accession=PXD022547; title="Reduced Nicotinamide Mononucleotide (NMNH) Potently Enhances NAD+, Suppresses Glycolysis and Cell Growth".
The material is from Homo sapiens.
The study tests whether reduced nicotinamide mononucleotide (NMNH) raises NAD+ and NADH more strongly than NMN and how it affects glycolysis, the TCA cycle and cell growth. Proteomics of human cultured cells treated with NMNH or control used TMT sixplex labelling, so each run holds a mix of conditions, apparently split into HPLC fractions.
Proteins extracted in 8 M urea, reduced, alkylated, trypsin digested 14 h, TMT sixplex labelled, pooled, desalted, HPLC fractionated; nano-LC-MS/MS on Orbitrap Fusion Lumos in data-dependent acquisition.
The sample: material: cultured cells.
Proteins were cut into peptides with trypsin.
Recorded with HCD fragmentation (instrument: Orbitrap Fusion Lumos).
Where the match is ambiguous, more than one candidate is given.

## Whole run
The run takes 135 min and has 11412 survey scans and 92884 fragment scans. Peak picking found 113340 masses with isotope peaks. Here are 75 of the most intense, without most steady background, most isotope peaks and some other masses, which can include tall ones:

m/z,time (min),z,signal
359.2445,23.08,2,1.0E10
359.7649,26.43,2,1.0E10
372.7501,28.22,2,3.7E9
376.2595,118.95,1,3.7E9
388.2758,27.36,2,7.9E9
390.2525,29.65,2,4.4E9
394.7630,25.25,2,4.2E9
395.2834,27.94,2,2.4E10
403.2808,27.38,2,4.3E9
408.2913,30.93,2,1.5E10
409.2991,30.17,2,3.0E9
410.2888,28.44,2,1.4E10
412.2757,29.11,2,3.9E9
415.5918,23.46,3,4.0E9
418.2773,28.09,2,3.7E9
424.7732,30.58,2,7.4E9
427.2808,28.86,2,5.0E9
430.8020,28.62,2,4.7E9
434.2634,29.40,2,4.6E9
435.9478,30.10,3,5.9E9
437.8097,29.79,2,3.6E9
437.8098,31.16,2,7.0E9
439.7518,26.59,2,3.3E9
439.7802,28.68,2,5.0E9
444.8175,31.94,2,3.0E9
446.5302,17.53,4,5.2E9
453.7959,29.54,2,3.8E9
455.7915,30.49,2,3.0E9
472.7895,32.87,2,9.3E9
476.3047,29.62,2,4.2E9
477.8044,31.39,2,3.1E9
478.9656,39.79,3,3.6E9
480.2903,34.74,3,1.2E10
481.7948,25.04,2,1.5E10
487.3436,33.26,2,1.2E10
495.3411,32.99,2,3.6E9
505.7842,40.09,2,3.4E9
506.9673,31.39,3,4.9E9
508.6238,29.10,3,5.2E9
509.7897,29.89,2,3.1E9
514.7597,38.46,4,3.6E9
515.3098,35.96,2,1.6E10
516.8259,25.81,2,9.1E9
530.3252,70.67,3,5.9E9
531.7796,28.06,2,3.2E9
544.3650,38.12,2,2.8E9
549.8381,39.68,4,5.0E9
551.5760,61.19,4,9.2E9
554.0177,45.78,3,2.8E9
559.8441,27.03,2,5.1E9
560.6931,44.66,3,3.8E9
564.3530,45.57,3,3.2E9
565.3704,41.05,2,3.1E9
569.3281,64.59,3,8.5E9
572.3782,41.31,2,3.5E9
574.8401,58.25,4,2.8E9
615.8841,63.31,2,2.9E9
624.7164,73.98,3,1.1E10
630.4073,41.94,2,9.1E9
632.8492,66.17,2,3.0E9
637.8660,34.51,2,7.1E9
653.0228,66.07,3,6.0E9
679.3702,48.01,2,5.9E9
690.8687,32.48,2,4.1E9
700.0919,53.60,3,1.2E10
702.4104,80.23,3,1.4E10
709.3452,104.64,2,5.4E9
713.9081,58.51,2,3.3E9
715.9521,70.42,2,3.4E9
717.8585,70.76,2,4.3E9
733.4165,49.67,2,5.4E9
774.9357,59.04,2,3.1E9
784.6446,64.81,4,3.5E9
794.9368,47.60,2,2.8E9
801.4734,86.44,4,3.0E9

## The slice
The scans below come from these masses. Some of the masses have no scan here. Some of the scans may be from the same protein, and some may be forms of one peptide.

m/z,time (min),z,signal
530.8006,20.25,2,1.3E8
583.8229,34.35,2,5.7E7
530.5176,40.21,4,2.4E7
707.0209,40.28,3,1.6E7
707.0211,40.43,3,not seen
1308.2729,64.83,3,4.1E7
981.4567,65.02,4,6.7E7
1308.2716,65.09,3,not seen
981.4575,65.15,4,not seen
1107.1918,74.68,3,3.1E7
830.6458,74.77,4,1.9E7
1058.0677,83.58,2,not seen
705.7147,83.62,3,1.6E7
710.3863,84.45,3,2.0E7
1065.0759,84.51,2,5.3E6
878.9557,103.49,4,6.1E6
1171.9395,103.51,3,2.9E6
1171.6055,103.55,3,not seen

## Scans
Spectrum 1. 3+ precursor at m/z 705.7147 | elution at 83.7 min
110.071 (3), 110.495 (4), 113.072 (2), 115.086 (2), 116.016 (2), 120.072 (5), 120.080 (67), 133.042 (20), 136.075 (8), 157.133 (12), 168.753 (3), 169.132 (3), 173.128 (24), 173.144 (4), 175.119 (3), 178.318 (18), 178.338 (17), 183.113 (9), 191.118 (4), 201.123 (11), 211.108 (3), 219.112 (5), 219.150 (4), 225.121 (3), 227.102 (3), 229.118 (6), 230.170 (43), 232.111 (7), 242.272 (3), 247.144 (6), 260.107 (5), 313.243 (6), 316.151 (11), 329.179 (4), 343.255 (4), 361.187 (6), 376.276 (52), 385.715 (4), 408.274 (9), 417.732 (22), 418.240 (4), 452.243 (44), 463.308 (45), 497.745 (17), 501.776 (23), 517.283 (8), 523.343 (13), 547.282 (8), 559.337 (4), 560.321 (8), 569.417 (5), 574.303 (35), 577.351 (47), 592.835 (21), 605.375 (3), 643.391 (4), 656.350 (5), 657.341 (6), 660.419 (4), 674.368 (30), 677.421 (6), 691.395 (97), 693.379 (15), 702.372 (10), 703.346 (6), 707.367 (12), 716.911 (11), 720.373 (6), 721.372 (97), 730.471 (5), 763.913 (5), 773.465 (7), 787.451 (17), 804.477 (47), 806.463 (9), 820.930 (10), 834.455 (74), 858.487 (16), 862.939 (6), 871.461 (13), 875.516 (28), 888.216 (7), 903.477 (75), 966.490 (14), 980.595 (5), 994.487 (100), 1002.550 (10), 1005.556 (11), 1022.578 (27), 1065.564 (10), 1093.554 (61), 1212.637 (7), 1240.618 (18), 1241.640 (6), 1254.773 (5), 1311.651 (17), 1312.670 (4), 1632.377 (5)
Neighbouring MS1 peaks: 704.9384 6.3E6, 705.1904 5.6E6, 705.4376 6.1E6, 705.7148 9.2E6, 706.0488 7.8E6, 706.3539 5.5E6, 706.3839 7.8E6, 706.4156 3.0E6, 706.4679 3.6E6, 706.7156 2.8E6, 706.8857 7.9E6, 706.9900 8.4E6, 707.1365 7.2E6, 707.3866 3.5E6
Identified fragments: 376.276 -> y1, 463.308 -> y2, 577.351 -> y3, 691.395 -> y4, 804.477 -> y5, 875.516 -> y6, 1022.578 -> y7, 517.283 -> b3, 574.303 -> b4, 721.372 -> b5, 834.455 -> b6, 994.487 -> b7, 1093.554 -> b8, 1240.618 -> b9, 1311.651 -> b10, 559.337 -> y3-H2O, 560.321 -> y3-NH3, 674.368 -> y4-NH3, 787.451 -> y5-NH3, 858.487 -> y6-NH3, 1005.556 -> y7-NH3, 693.379 -> a5, 806.463 -> a6, 966.490 -> a7, 1065.564 -> a8, 191.118 -> internal FA-CO, 219.112 -> internal FA, 219.150 -> internal VF-CO, 232.111 -> internal C(+57.02)V-CO, 247.144 -> internal VF, 260.107 -> internal C(+57.02)V, 120.080 -> imm F, 133.042 -> imm C(cam), 230.170 -> tag ion
Candidates, best first:
- (+229.16)-TGEGFLC(+57.02)VFAINNSK(+229.16) 0.99

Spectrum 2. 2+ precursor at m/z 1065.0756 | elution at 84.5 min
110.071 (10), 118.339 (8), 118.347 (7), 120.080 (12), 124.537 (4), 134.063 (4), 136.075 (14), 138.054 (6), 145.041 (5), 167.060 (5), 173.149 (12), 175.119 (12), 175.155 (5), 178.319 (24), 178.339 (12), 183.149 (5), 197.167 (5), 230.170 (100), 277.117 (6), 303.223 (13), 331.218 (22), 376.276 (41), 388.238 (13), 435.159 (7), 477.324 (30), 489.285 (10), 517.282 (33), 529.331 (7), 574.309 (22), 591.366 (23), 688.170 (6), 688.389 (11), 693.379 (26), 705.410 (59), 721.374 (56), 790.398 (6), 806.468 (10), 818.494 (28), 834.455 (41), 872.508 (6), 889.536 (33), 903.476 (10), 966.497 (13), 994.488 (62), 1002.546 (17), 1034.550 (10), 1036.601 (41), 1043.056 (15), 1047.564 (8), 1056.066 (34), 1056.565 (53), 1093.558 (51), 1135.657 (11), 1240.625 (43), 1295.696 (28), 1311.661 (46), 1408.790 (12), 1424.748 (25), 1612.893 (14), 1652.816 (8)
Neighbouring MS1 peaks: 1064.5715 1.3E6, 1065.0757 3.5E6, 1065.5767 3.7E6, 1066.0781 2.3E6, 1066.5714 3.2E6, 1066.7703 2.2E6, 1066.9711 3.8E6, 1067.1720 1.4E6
Identified fragments: 376.276 -> y1, 477.324 -> y2, 591.366 -> y3, 705.410 -> y4, 818.494 -> y5, 889.536 -> y6, 1036.601 -> y7, 1295.696 -> y9, 1408.790 -> y10, 331.218 -> b1, 388.238 -> b2, 517.282 -> b3, 574.309 -> b4, 721.374 -> b5, 834.455 -> b6, 994.488 -> b7, 1093.558 -> b8, 1240.625 -> b9, 1311.661 -> b10, 1424.748 -> b11, 688.389 -> y4-NH3, 872.508 -> y6-NH3, 303.223 -> a1, 489.285 -> a3, 693.379 -> a5, 966.497 -> a7, 1056.066 -> prec-H2O²⁺, 1056.565 -> prec-NH3²⁺, 120.080 -> imm F, 230.170 -> tag ion
Candidates, best first:
- (+229.16)-TGEGFLC(+57.02)VFAINNTK(+229.16) 0.99

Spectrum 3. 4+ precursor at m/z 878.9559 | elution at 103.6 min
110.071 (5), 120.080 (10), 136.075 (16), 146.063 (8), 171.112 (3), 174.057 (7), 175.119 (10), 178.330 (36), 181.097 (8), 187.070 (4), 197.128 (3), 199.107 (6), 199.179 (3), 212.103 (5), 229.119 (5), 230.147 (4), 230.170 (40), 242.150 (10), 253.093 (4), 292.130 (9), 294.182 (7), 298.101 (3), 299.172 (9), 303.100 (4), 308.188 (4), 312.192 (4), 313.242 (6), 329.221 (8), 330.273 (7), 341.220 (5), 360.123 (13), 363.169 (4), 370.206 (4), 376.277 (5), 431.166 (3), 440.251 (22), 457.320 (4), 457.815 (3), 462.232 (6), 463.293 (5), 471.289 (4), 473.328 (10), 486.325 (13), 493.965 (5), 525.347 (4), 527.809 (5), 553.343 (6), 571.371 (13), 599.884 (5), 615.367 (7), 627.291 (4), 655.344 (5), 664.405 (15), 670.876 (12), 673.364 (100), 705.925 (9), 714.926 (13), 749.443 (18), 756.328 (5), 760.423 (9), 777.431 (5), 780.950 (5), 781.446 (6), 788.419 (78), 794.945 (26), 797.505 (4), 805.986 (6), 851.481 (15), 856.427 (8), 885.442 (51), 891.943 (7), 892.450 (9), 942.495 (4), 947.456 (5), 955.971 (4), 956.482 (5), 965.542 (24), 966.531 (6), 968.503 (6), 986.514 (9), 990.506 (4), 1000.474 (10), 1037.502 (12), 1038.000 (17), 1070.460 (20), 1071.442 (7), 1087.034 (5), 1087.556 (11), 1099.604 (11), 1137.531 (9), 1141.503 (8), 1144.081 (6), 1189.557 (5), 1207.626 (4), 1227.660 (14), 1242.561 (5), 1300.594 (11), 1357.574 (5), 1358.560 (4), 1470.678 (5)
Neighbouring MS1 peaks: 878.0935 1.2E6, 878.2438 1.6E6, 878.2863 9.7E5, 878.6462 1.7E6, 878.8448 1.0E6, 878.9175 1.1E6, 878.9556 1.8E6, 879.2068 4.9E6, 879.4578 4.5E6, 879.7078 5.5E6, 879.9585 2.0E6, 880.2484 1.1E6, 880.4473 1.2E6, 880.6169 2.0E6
Identified fragments: 175.119 -> y1, 627.291 -> y5, 756.328 -> y6, 1070.460 -> y9, 1141.503 -> y10, 1242.561 -> y11, 1357.574 -> y12, 1470.678 -> y13, 1300.594 -> y23²⁺, 457.320 -> b4²⁺, 571.371 -> b6²⁺, 599.884 -> b7²⁺, 664.405 -> b8²⁺, 714.926 -> b9²⁺, 794.945 -> b10²⁺, 851.481 -> b11²⁺, 965.542 -> b13²⁺, 705.925 -> b9-H2O²⁺, 136.075 -> imm Y, 230.170 -> tag ion
Candidates, best first:
- (+229.16)-K(+229.16)QVVIDGETC(+57.02)LLDILDTAGQEEYSAMR 0.99

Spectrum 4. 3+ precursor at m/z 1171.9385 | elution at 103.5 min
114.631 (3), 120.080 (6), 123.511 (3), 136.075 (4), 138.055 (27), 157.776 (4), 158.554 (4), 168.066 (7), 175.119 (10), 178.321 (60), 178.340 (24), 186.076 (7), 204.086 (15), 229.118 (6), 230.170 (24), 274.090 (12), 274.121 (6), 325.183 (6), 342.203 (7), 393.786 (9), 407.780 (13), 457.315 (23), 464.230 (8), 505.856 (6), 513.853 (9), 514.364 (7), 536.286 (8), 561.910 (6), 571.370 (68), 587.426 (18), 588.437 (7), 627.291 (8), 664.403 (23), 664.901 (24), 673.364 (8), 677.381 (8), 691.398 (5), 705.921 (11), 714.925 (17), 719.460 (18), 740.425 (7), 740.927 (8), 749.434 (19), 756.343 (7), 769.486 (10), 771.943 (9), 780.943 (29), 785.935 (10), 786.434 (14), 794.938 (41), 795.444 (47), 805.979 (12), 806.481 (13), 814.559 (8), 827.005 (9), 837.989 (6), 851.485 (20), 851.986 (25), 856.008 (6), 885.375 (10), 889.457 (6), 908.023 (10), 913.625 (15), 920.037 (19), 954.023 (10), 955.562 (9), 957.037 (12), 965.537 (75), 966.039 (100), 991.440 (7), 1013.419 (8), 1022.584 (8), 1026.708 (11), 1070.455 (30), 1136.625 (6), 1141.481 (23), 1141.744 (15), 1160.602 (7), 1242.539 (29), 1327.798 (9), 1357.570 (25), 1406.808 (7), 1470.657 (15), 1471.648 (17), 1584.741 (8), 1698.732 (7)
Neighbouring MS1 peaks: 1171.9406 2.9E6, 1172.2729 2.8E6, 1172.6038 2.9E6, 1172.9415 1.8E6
Identified fragments: 175.119 -> y1, 464.230 -> y4, 627.291 -> y5, 756.343 -> y6, 885.375 -> y7, 1070.455 -> y9, 1141.481 -> y10, 1242.539 -> y11, 1357.570 -> y12, 1470.657 -> y13, 587.426 -> b1, 814.559 -> b3, 407.780 -> b3²⁺, 913.625 -> b4, 457.315 -> b4²⁺, 1026.708 -> b5, 513.853 -> b5²⁺, 1141.744 -> b6, 571.370 -> b6²⁺, 1327.798 -> b8, 664.403 -> b8²⁺, 714.925 -> b9²⁺, 794.938 -> b10²⁺, 851.485 -> b11²⁺, 908.023 -> b12²⁺, 965.537 -> b13²⁺, 705.921 -> b9-H2O²⁺, 785.935 -> b10-H2O²⁺, 786.434 -> b10-NH3²⁺, 957.037 -> b13-NH3²⁺, 229.118 -> internal ID, 274.121 -> internal C(+57.02)L, 342.203 -> internal LLD, 136.075 -> imm Y, 230.170 -> tag ion, 664.901 -> b8²⁺+i, 795.444 -> b10²⁺+i, 851.986 -> b11²⁺+i, 966.039 -> b13²⁺+i, 1471.648 -> y13+i
Candidates, best first:
- (+229.16)-K(+229.16)QVVIDGETC(+57.02)LLDILDTAGQEEYSAMR selected as M+1 0.99

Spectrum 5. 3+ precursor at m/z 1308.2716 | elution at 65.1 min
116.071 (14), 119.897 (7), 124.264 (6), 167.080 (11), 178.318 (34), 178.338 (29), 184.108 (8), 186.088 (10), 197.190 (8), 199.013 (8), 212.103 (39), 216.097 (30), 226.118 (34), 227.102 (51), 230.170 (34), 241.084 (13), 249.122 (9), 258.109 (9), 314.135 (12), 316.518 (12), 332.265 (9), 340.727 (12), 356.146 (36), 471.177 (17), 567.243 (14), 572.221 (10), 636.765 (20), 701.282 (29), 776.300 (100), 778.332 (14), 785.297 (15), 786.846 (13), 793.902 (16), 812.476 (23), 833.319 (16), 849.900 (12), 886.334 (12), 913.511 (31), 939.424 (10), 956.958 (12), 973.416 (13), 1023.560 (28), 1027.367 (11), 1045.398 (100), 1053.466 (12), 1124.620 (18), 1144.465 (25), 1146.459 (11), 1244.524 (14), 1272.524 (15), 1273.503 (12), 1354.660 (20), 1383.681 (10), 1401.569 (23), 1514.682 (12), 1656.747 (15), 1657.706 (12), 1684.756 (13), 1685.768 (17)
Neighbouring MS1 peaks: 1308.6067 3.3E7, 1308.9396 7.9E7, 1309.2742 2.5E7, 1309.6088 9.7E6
Identified fragments: 116.071 -> y1, 776.300 -> b7, 833.319 -> b8, 1045.398 -> b10, 1144.465 -> b11, 1272.524 -> b12, 636.765 -> b12²⁺, 1401.569 -> b13, 701.282 -> b13²⁺, 1684.756 -> b16, 226.118 -> y2-H2O, 227.102 -> y2-NH3, 314.135 -> y3-NH3, 956.958 -> y15-H2O²⁺, 939.424 -> b18-H2O²⁺, 1244.524 -> a12, 356.146 -> internal PEE, 567.243 -> internal PNPEE, 913.511 -> internal PEEVK(+229.16)T, 230.170 -> tag ion, 1685.768 -> b16+i
Candidates, best first:
- TGC(+57.02)ERGDGPDVQELGLPNPEEVK(+229.16)TPEEDEGQSQP 0.90

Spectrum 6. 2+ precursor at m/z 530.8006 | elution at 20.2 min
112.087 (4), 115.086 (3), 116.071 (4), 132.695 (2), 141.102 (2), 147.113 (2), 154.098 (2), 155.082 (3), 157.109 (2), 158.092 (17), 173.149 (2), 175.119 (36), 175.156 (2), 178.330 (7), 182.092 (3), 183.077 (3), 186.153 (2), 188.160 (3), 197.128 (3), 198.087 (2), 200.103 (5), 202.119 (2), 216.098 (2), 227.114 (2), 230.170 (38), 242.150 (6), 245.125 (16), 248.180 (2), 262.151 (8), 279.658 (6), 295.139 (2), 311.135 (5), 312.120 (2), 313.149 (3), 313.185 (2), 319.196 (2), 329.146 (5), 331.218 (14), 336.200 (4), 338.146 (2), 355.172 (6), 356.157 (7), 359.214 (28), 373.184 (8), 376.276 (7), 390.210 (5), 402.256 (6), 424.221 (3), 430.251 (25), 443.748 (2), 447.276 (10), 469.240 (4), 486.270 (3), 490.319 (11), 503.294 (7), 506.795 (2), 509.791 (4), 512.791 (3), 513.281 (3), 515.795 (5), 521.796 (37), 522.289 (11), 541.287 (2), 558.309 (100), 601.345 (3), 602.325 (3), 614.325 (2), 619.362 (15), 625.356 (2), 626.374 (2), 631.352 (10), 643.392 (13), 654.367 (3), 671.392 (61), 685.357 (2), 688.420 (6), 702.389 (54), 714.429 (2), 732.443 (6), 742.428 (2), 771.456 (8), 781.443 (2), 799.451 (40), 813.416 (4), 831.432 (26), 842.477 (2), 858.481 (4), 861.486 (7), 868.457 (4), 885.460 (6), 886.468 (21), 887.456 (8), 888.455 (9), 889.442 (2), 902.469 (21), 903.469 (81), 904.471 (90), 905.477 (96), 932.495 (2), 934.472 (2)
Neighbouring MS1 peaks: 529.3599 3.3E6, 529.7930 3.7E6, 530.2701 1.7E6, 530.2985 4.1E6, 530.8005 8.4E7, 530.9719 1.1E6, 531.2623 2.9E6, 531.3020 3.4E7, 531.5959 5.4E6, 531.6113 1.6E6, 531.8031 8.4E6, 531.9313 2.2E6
Identified fragments: 175.119 -> y1, 262.151 -> y2, 390.210 -> y3, 503.294 -> y4, 631.352 -> y5, 702.389 -> y6, 359.214 -> b1, 430.251 -> b2, 558.309 -> b3, 671.392 -> b4, 799.451 -> b5, 157.109 -> y1-H2O, 158.092 -> y1-NH3, 245.125 -> y2-NH3, 373.184 -> y3-NH3, 486.270 -> y4-NH3, 614.325 -> y5-NH3, 685.357 -> y6-NH3, 541.287 -> b3-NH3, 654.367 -> b4-NH3, 781.443 -> b5-H2O, 331.218 -> a1, 402.256 -> a2, 771.456 -> a5, 521.796 -> prec-H2O²⁺, 522.289 -> prec-NH3²⁺, 198.087 -> internal QS-H2O, 200.103 -> internal AQ, 216.098 -> internal QS, 242.150 -> internal QL, 313.185 -> internal AQL, 112.087 -> imm R-NH3, 230.170 -> tag ion
Candidates, best first:
- (+229.16)-EAQLQSR 0.99

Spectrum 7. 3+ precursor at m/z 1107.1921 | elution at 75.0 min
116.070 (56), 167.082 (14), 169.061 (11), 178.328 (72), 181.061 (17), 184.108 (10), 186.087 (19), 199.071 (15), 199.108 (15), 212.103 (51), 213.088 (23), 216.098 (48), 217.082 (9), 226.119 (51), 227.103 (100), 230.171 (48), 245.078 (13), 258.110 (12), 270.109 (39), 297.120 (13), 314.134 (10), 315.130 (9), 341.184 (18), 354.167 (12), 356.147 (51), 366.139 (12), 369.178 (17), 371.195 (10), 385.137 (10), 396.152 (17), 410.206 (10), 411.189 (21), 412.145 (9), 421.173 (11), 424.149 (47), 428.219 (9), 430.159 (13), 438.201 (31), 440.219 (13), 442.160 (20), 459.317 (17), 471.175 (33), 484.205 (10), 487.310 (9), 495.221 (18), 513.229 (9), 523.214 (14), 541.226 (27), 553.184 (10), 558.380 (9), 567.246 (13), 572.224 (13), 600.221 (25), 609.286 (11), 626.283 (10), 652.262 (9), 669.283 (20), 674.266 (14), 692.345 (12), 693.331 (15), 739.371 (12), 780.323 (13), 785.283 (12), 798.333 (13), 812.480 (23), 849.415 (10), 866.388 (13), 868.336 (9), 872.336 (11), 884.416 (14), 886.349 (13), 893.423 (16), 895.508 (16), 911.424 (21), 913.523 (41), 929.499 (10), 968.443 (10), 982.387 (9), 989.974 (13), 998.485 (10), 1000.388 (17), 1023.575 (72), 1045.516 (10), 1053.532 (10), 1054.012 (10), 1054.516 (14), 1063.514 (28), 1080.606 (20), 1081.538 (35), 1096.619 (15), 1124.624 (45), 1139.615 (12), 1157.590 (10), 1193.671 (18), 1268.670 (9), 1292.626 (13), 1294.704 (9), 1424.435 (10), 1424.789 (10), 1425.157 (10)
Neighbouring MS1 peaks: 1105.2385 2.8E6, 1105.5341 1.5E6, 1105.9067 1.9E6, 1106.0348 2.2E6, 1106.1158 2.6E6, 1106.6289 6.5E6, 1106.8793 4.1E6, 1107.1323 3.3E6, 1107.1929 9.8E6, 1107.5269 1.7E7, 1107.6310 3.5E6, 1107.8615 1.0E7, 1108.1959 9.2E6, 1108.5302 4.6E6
Against scan 5, this peptide measures about 603.24 Da lighter. Recurring here: scan 5's y1. Moved by the same mass: scan 5's b10 to 442.160 (b5 here), b11 to 541.226 (b6 here), b12 to 669.283 (b7 here), b13 to 798.333 (b8 here), b16 to 1081.538 (b11 here).
Identified fragments: 116.070 -> y1, 442.160 -> b5, 541.226 -> b6, 669.283 -> b7, 798.333 -> b8, 911.424 -> b9, 968.443 -> b10, 1081.538 -> b11, 1292.626 -> b13, 226.119 -> y2-H2O, 227.103 -> y2-NH3, 314.134 -> y3-NH3, 872.336 -> y8-NH3, 1000.388 -> y9-H2O, 424.149 -> b5-H2O, 523.214 -> b6-H2O, 652.262 -> b7-NH3, 780.323 -> b8-H2O, 893.423 -> b9-H2O, 1063.514 -> b11-H2O, 1053.532 -> a11, 270.109 -> internal DGP, 297.120 -> internal EGQ-H2O, 315.130 -> internal EGQ, 356.147 -> internal PEE, 369.178 -> internal GPDV, 371.195 -> internal QEL, 385.137 -> internal DGPD, 428.219 -> internal QELG, 430.159 -> internal DEGQ, 438.201 -> internal PNPE, 440.219 -> internal PDVQ, 471.175 -> internal PEED, 567.246 -> internal PNPEE, 600.221 -> internal PEEDE, 812.480 -> internal PEEVK(+229.16), 913.523 -> internal PEEVK(+229.16)T, 230.171 -> tag ion
Candidates, best first:
- GDGPDVQELGLPNPEEVK(+229.16)TPEEDEGQSQP 0.90

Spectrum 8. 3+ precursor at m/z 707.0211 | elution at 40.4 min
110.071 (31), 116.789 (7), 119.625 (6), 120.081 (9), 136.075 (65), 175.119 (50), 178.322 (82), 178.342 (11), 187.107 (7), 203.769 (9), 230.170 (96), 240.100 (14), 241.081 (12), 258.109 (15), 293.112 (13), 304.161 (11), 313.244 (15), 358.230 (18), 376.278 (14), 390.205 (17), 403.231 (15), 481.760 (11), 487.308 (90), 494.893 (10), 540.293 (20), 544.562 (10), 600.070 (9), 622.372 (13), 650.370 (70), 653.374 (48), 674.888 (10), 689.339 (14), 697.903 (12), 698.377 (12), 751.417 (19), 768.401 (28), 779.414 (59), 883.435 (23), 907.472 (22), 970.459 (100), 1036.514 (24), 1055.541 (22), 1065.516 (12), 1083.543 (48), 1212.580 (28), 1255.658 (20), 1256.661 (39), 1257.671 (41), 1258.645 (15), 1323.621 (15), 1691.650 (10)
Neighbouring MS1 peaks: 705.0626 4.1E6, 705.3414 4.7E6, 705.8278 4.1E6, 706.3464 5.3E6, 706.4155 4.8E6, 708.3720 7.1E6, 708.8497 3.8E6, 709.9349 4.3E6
Identified fragments: 175.119 -> y1, 304.161 -> y2, 403.231 -> y3, 540.293 -> y4, 653.374 -> y5, 768.401 -> y6, 883.435 -> y7, 970.459 -> y8, 1083.543 -> y9, 1212.580 -> y10, 487.308 -> b2, 650.370 -> b3, 779.414 -> b4, 907.472 -> b5, 1036.514 -> b6, 1323.621 -> y11-NH3, 622.372 -> a3, 751.417 -> a4, 240.100 -> internal EQ-H2O, 258.109 -> internal EQ, 293.112 -> internal EY, 110.071 -> imm H, 136.075 -> imm Y, 230.170 -> tag ion
Candidates, best first:
- K(+229.16)EYEQELSDDLHVER 0.98

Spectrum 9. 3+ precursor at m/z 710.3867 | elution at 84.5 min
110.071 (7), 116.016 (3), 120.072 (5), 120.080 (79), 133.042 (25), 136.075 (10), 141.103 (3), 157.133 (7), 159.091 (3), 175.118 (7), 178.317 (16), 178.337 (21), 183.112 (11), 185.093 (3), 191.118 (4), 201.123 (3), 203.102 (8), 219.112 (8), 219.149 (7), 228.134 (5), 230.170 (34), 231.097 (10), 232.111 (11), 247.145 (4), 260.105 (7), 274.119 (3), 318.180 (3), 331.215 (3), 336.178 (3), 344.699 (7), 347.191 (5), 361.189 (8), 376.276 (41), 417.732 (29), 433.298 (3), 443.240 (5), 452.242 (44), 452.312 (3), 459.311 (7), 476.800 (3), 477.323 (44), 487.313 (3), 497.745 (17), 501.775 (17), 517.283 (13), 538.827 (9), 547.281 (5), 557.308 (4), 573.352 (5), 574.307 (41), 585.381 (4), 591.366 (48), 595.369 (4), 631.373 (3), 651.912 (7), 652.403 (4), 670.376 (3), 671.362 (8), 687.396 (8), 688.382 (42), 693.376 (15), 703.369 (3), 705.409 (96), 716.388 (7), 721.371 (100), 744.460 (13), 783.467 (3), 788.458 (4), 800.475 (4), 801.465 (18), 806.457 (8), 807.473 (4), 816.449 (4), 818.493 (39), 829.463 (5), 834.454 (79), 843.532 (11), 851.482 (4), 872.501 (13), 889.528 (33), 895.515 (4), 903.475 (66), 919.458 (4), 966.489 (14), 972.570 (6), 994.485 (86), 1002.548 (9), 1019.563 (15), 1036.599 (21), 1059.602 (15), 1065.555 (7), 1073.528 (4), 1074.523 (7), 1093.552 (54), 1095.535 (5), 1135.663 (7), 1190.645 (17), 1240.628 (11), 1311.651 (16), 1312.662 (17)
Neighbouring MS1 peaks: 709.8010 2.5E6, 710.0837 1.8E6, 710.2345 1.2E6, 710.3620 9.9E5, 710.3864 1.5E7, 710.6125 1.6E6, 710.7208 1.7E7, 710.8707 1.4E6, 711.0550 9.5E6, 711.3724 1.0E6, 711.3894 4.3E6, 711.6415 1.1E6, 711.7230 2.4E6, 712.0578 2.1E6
The same neutral mass as scan 2, at another charge and at about the same time. The peaks in common include that scan's b10, y1, y2, y3, y4, y5, y6 and y7.
Identified fragments: 376.276 -> y1, 477.323 -> y2, 591.366 -> y3, 705.409 -> y4, 818.493 -> y5, 889.528 -> y6, 1036.599 -> y7, 1135.663 -> y8, 331.215 -> b1, 517.283 -> b3, 574.307 -> b4, 721.371 -> b5, 834.454 -> b6, 994.485 -> b7, 1093.552 -> b8, 1240.628 -> b9, 1311.651 -> b10, 459.311 -> y2-H2O, 573.352 -> y3-H2O, 687.396 -> y4-H2O, 688.382 -> y4-NH3, 344.699 -> y4-NH3²⁺, 800.475 -> y5-H2O, 801.465 -> y5-NH3, 872.501 -> y6-NH3, 1019.563 -> y7-NH3, 816.449 -> b6-H2O, 693.376 -> a5, 806.457 -> a6, 966.489 -> a7, 1065.555 -> a8, 191.118 -> internal FA-CO, 219.112 -> internal FA, 219.149 -> internal VF-CO, 228.134 -> internal IN, 232.111 -> internal C(+57.02)V-CO, 247.145 -> internal VF, 260.105 -> internal C(+57.02)V, 318.180 -> internal GFL, 120.080 -> imm F, 133.042 -> imm C(cam), 230.170 -> tag ion, 1312.662 -> b10+i
Candidates, best first:
- (+229.16)-TGEGFLC(+57.02)VFAINNTK(+229.16) 0.99

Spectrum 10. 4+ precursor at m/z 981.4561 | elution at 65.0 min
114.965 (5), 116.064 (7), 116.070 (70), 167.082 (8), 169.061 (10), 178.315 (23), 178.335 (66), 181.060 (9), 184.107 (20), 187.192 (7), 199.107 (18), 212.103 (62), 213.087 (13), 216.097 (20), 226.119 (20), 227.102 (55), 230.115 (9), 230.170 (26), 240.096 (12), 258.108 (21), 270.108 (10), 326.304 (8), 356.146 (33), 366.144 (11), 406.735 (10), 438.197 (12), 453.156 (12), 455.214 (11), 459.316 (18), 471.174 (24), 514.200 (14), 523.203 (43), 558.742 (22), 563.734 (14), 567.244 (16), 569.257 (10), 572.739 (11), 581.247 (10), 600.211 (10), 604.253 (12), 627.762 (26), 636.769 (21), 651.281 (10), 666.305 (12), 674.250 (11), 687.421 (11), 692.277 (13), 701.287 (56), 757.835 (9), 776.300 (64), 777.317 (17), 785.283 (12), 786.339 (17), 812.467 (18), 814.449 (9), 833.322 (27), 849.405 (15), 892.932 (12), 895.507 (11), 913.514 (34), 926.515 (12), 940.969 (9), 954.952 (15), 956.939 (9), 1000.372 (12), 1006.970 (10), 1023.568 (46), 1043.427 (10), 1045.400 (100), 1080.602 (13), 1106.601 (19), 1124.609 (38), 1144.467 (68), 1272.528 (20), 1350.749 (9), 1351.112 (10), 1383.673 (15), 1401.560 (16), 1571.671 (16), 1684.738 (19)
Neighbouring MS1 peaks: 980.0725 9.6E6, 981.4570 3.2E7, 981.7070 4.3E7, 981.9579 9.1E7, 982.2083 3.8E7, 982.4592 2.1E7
Same neutral mass as scan 5, at another charge and at about the same time. The peaks in common include scan 5's b10, b11, b12, b12²⁺, b13, b13²⁺, b16 and y1.
Identified fragments: 116.070 -> y1, 604.253 -> b5, 776.300 -> b7, 833.322 -> b8, 1045.400 -> b10, 523.203 -> b10²⁺, 1144.467 -> b11, 572.739 -> b11²⁺, 1272.528 -> b12, 636.769 -> b12²⁺, 1401.560 -> b13, 701.287 -> b13²⁺, 757.835 -> b14²⁺, 1571.671 -> b15, 786.339 -> b15²⁺, 1684.738 -> b16, 226.119 -> y2-H2O, 227.102 -> y2-NH3, 1000.372 -> y9-H2O, 892.932 -> y14-NH3²⁺, 956.939 -> y15-H2O²⁺, 514.200 -> b10-H2O²⁺, 563.734 -> b11-H2O²⁺, 627.762 -> b12-H2O²⁺, 692.277 -> b13-H2O²⁺, 184.107 -> internal PN-CO, 199.107 -> internal TP, 212.103 -> internal PN, 213.087 -> internal PD, 216.097 -> internal QS, 230.115 -> internal QE-CO, 240.096 -> internal QE-H2O, 258.108 -> internal QE, 270.108 -> internal DGP, 356.146 -> internal PEE, 438.197 -> internal PNPE, 455.214 -> internal PEEV, 471.174 -> internal PEED, 567.244 -> internal PNPEE, 569.257 -> internal PDVQE, 600.211 -> internal PEEDE, 666.305 -> internal PNPEEV, 687.421 -> internal EVK(+229.16)T, 812.467 -> internal PEEVK(+229.16), 913.514 -> internal PEEVK(+229.16)T, 230.170 -> tag ion
Candidates, best first:
- TGC(+57.02)ERGDGPDVQELGLPNPEEVK(+229.16)TPEEDEGQSQP 0.90

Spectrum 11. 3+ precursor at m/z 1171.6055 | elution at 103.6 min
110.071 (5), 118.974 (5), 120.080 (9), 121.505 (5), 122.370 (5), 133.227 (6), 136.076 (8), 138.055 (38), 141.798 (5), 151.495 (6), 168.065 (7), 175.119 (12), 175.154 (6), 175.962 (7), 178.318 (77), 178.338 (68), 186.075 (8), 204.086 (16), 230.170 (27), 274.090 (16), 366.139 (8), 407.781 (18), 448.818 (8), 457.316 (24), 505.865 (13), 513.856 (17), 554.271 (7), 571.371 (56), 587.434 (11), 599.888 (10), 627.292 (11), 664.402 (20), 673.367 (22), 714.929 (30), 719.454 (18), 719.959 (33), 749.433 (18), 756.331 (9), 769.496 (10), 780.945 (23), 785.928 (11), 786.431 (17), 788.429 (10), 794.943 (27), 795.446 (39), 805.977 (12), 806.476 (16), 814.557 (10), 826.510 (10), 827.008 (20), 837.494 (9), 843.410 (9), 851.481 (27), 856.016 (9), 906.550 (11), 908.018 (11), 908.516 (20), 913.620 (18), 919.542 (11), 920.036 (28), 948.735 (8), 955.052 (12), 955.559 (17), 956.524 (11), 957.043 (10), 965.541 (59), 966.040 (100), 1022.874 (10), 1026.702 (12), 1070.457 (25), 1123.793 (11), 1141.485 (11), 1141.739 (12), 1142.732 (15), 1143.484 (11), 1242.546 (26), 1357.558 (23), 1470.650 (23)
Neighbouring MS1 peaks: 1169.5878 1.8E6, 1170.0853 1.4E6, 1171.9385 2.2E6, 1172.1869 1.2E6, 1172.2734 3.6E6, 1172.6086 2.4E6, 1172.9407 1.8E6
Same neutral mass as scan 3, at another charge and at about the same time. The peaks in common include that scan's y1, y5, y6, y9, y10, y11, y12 and y13.
Identified fragments: 175.119 -> y1, 627.292 -> y5, 756.331 -> y6, 1070.457 -> y9, 1141.485 -> y10, 1242.546 -> y11, 1357.558 -> y12, 1470.650 -> y13, 587.434 -> b1, 814.557 -> b3, 407.781 -> b3²⁺, 913.620 -> b4, 457.316 -> b4²⁺, 1026.702 -> b5, 513.856 -> b5²⁺, 1141.739 -> b6, 571.371 -> b6²⁺, 599.888 -> b7²⁺, 664.402 -> b8²⁺, 714.929 -> b9²⁺, 794.943 -> b10²⁺, 851.481 -> b11²⁺, 908.018 -> b12²⁺, 965.541 -> b13²⁺, 785.928 -> b10-H2O²⁺, 786.431 -> b10-NH3²⁺, 956.524 -> b13-H2O²⁺, 957.043 -> b13-NH3²⁺, 136.076 -> imm Y, 230.170 -> tag ion, 795.446 -> b10²⁺+i, 908.516 -> b12²⁺+i, 966.040 -> b13²⁺+i, 1142.732 -> b6+i
Candidates, best first:
- (+229.16)-K(+229.16)QVVIDGETC(+57.02)LLDILDTAGQEEYSAMR 0.99

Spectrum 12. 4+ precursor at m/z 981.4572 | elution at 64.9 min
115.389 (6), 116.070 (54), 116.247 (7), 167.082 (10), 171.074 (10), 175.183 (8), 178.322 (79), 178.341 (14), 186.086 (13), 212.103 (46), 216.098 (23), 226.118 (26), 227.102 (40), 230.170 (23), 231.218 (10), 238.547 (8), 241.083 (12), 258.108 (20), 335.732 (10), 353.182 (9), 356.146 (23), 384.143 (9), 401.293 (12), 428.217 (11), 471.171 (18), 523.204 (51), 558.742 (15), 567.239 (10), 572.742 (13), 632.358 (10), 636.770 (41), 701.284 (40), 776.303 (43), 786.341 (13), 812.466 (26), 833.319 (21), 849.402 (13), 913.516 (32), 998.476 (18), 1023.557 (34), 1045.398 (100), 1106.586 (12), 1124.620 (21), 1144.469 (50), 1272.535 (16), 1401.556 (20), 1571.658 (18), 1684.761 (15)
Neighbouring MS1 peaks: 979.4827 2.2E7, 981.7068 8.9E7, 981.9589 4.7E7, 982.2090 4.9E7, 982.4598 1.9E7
Same precursor as scan 10 and at about the same time. Shared peaks include that scan's b12, b12²⁺, b13, b13²⁺, b15, b15²⁺, b16 and y1.
Identified fragments: 116.070 -> y1, 776.303 -> b7, 833.319 -> b8, 1045.398 -> b10, 523.204 -> b10²⁺, 1144.469 -> b11, 572.742 -> b11²⁺, 1272.535 -> b12, 636.770 -> b12²⁺, 1401.556 -> b13, 701.284 -> b13²⁺, 1571.658 -> b15, 786.341 -> b15²⁺, 1684.761 -> b16, 226.118 -> y2-H2O, 227.102 -> y2-NH3, 186.086 -> internal GQ, 212.103 -> internal PN, 216.098 -> internal QS, 258.108 -> internal QE, 356.146 -> internal PEE, 428.217 -> internal QELG, 471.171 -> internal PEED, 567.239 -> internal PNPEE, 812.466 -> internal PEEVK(+229.16), 913.516 -> internal PEEVK(+229.16)T, 230.170 -> tag ion
Candidates, best first:
- TGC(+57.02)ERGDGPDVQELGLPNPEEVK(+229.16)TPEEDEGQSQP 0.90

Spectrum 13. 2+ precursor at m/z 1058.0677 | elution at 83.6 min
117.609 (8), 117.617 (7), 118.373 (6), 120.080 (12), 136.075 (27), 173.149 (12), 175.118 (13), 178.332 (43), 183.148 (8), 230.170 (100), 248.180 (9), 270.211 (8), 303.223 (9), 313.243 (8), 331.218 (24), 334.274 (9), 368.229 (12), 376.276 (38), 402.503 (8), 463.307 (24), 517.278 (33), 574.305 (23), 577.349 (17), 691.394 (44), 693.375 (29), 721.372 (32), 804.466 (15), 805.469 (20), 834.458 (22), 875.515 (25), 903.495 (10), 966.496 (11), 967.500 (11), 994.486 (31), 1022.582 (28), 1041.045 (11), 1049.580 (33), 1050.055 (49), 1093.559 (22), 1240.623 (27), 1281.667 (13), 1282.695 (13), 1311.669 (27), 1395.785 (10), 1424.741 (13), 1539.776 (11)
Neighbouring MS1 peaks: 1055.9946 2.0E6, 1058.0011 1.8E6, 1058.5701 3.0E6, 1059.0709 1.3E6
The same neutral mass as scan 1, in a different charge state and at about the same time. The peaks in common include scan 1's b9, b10, y1, y2, y3, y4, y6 and y7.
Identified fragments: 376.276 -> y1, 463.307 -> y2, 577.349 -> y3, 691.394 -> y4, 875.515 -> y6, 1022.582 -> y7, 331.218 -> b1, 517.278 -> b3, 574.305 -> b4, 721.372 -> b5, 834.458 -> b6, 994.486 -> b7, 1093.559 -> b8, 1240.623 -> b9, 1311.669 -> b10, 1424.741 -> b11, 303.223 -> a1, 693.375 -> a5, 966.496 -> a7, 120.080 -> imm F, 230.170 -> tag ion, 967.500 -> a7+i
Candidates, best first:
- (+229.16)-TGEGFLC(+57.02)VFAINNSK(+229.16) 0.99

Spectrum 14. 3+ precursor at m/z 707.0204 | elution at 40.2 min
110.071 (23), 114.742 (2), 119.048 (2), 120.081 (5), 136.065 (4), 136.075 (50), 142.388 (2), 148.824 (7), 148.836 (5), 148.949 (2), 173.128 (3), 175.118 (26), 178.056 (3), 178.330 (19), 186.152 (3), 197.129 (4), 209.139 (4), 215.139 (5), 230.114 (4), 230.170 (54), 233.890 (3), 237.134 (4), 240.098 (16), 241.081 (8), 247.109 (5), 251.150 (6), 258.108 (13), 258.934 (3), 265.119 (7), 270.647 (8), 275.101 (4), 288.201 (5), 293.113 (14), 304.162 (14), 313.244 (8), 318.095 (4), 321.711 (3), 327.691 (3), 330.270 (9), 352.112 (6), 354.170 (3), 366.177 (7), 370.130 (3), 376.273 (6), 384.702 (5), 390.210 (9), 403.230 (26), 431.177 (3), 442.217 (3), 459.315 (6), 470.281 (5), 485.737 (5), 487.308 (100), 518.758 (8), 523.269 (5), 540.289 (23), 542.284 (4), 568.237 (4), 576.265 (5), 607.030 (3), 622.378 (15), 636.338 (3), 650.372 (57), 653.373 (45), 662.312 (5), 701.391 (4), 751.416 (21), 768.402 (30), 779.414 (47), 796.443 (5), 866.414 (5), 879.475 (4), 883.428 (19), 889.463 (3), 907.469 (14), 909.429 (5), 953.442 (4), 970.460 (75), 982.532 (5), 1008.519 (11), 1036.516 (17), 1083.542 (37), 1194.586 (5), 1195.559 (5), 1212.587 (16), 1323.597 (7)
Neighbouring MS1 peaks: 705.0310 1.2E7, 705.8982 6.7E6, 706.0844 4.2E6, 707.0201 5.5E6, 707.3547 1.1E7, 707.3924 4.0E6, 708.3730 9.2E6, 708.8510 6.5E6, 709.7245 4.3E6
The same precursor as scan 8 and at about the same time. Shared peaks include that scan's y3, y4, y5, y6, y7, y8, y9 and y10.
Identified fragments: 175.118 -> y1, 304.162 -> y2, 403.230 -> y3, 540.289 -> y4, 270.647 -> y4²⁺, 653.373 -> y5, 768.402 -> y6, 384.702 -> y6²⁺, 883.428 -> y7, 442.217 -> y7²⁺, 970.460 -> y8, 485.737 -> y8²⁺, 1083.542 -> y9, 1212.587 -> y10, 487.308 -> b2, 650.372 -> b3, 779.414 -> b4, 390.210 -> b4²⁺, 907.469 -> b5, 1036.516 -> b6, 518.758 -> b6²⁺, 953.442 -> y8-NH3, 1194.586 -> y10-H2O, 1195.559 -> y10-NH3, 662.312 -> y11-NH3²⁺, 470.281 -> b2-NH3, 889.463 -> b5-H2O, 330.270 -> a1, 459.315 -> a2, 622.378 -> a3, 751.416 -> a4, 879.475 -> a5, 1008.519 -> a6, 209.139 -> internal HV-CO, 230.114 -> internal EQ-CO, 237.134 -> internal HV, 240.098 -> internal EQ-H2O, 251.150 -> internal LH, 258.108 -> internal EQ, 265.119 -> internal EY-CO, 275.101 -> internal EY-H2O, 293.113 -> internal EY, 318.095 -> internal SDD, 366.177 -> internal DLH, 431.177 -> internal LSDD, 110.071 -> imm H, 136.075 -> imm Y, 230.170 -> tag ion
Candidates, best first:
- K(+229.16)EYEQELSDDLHVER 0.98

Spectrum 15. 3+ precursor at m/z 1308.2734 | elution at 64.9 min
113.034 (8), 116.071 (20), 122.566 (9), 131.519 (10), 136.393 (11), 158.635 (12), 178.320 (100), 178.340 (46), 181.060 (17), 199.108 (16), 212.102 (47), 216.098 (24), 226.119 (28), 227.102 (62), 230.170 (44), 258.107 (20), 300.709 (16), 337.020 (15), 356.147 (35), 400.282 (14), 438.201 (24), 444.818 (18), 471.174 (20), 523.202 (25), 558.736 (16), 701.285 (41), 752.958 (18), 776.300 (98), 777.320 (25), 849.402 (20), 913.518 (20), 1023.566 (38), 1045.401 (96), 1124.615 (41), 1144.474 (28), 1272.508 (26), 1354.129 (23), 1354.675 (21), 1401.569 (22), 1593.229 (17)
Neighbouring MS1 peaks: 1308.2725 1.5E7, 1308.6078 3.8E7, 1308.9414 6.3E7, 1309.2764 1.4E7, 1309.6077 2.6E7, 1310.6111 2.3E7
The same neutral mass as scan 12, in a different charge state and at about the same time. Shared peaks include scan 12's b7, b10, b10²⁺, b11, b13, b13²⁺ and y1.
Identified fragments: 116.071 -> y1, 776.300 -> b7, 1045.401 -> b10, 523.202 -> b10²⁺, 1144.474 -> b11, 1401.569 -> b13, 701.285 -> b13²⁺, 226.119 -> y2-H2O, 227.102 -> y2-NH3, 356.147 -> internal PEE, 438.201 -> internal PNPE, 471.174 -> internal PEED, 913.518 -> internal PEEVK(+229.16)T, 230.170 -> tag ion
Candidates, best first:
- TGC(+57.02)ERGDGPDVQELGLPNPEEVK(+229.16)TPEEDEGQSQP 0.60

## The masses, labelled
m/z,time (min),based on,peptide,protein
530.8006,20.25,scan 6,(+229.16)-EAQLQSR,MRPL55
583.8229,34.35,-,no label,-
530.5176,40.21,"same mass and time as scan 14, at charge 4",K(+229.16)EYEQELSDDLHVER,MRPL55
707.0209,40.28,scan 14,K(+229.16)EYEQELSDDLHVER,MRPL55
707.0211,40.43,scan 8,K(+229.16)EYEQELSDDLHVER,MRPL55
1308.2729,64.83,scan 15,TGC(+57.02)ERGDGPDVQELGLPNPEEVK(+229.16)TPEEDEGQSQP (uncertain),"PAGE1, if the peptide is right"
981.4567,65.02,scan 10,TGC(+57.02)ERGDGPDVQELGLPNPEEVK(+229.16)TPEEDEGQSQP,PAGE1
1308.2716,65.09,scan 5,TGC(+57.02)ERGDGPDVQELGLPNPEEVK(+229.16)TPEEDEGQSQP,PAGE1
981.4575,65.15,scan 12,TGC(+57.02)ERGDGPDVQELGLPNPEEVK(+229.16)TPEEDEGQSQP,PAGE1
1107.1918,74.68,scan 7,GDGPDVQELGLPNPEEVK(+229.16)TPEEDEGQSQP,PAGE1
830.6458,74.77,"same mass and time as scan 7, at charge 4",GDGPDVQELGLPNPEEVK(+229.16)TPEEDEGQSQP,PAGE1
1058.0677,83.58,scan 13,(+229.16)-TGEGFLC(+57.02)VFAINNSK(+229.16),NRAS
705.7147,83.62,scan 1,(+229.16)-TGEGFLC(+57.02)VFAINNSK(+229.16),NRAS
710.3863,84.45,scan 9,(+229.16)-TGEGFLC(+57.02)VFAINNTK(+229.16),a variant or close relative of NRAS
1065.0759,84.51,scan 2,(+229.16)-TGEGFLC(+57.02)VFAINNTK(+229.16),a variant or close relative of NRAS
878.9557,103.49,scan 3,(+229.16)-K(+229.16)QVVIDGETC(+57.02)LLDILDTAGQEEYSAMR,NRAS (or a close relative)
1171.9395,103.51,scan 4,(+229.16)-K(+229.16)QVVIDGETC(+57.02)LLDILDTAGQEEYSAMR selected as M+1,NRAS (or a close relative)
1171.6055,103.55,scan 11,(+229.16)-K(+229.16)QVVIDGETC(+57.02)LLDILDTAGQEEYSAMR,NRAS (or a close relative)

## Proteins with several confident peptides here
- Scans 1, 2, 3, 4, 9, 11 and 13: 3 peptides of GTPase NRas (NRAS, P01111) or of its close relatives.
- Scans 5, 7, 10 and 12: 2 peptides of P antigen family member 1 (PAGE1, O75459). These scans cover residues 113-146 of its 146 residues. Scan 15 may belong here too.
- Scans 6, 8 and 14: 2 peptides of Large ribosomal subunit protein mL55 (MRPL55, Q7Z7F7). These scans cover residues 97-118 of its 128 residues.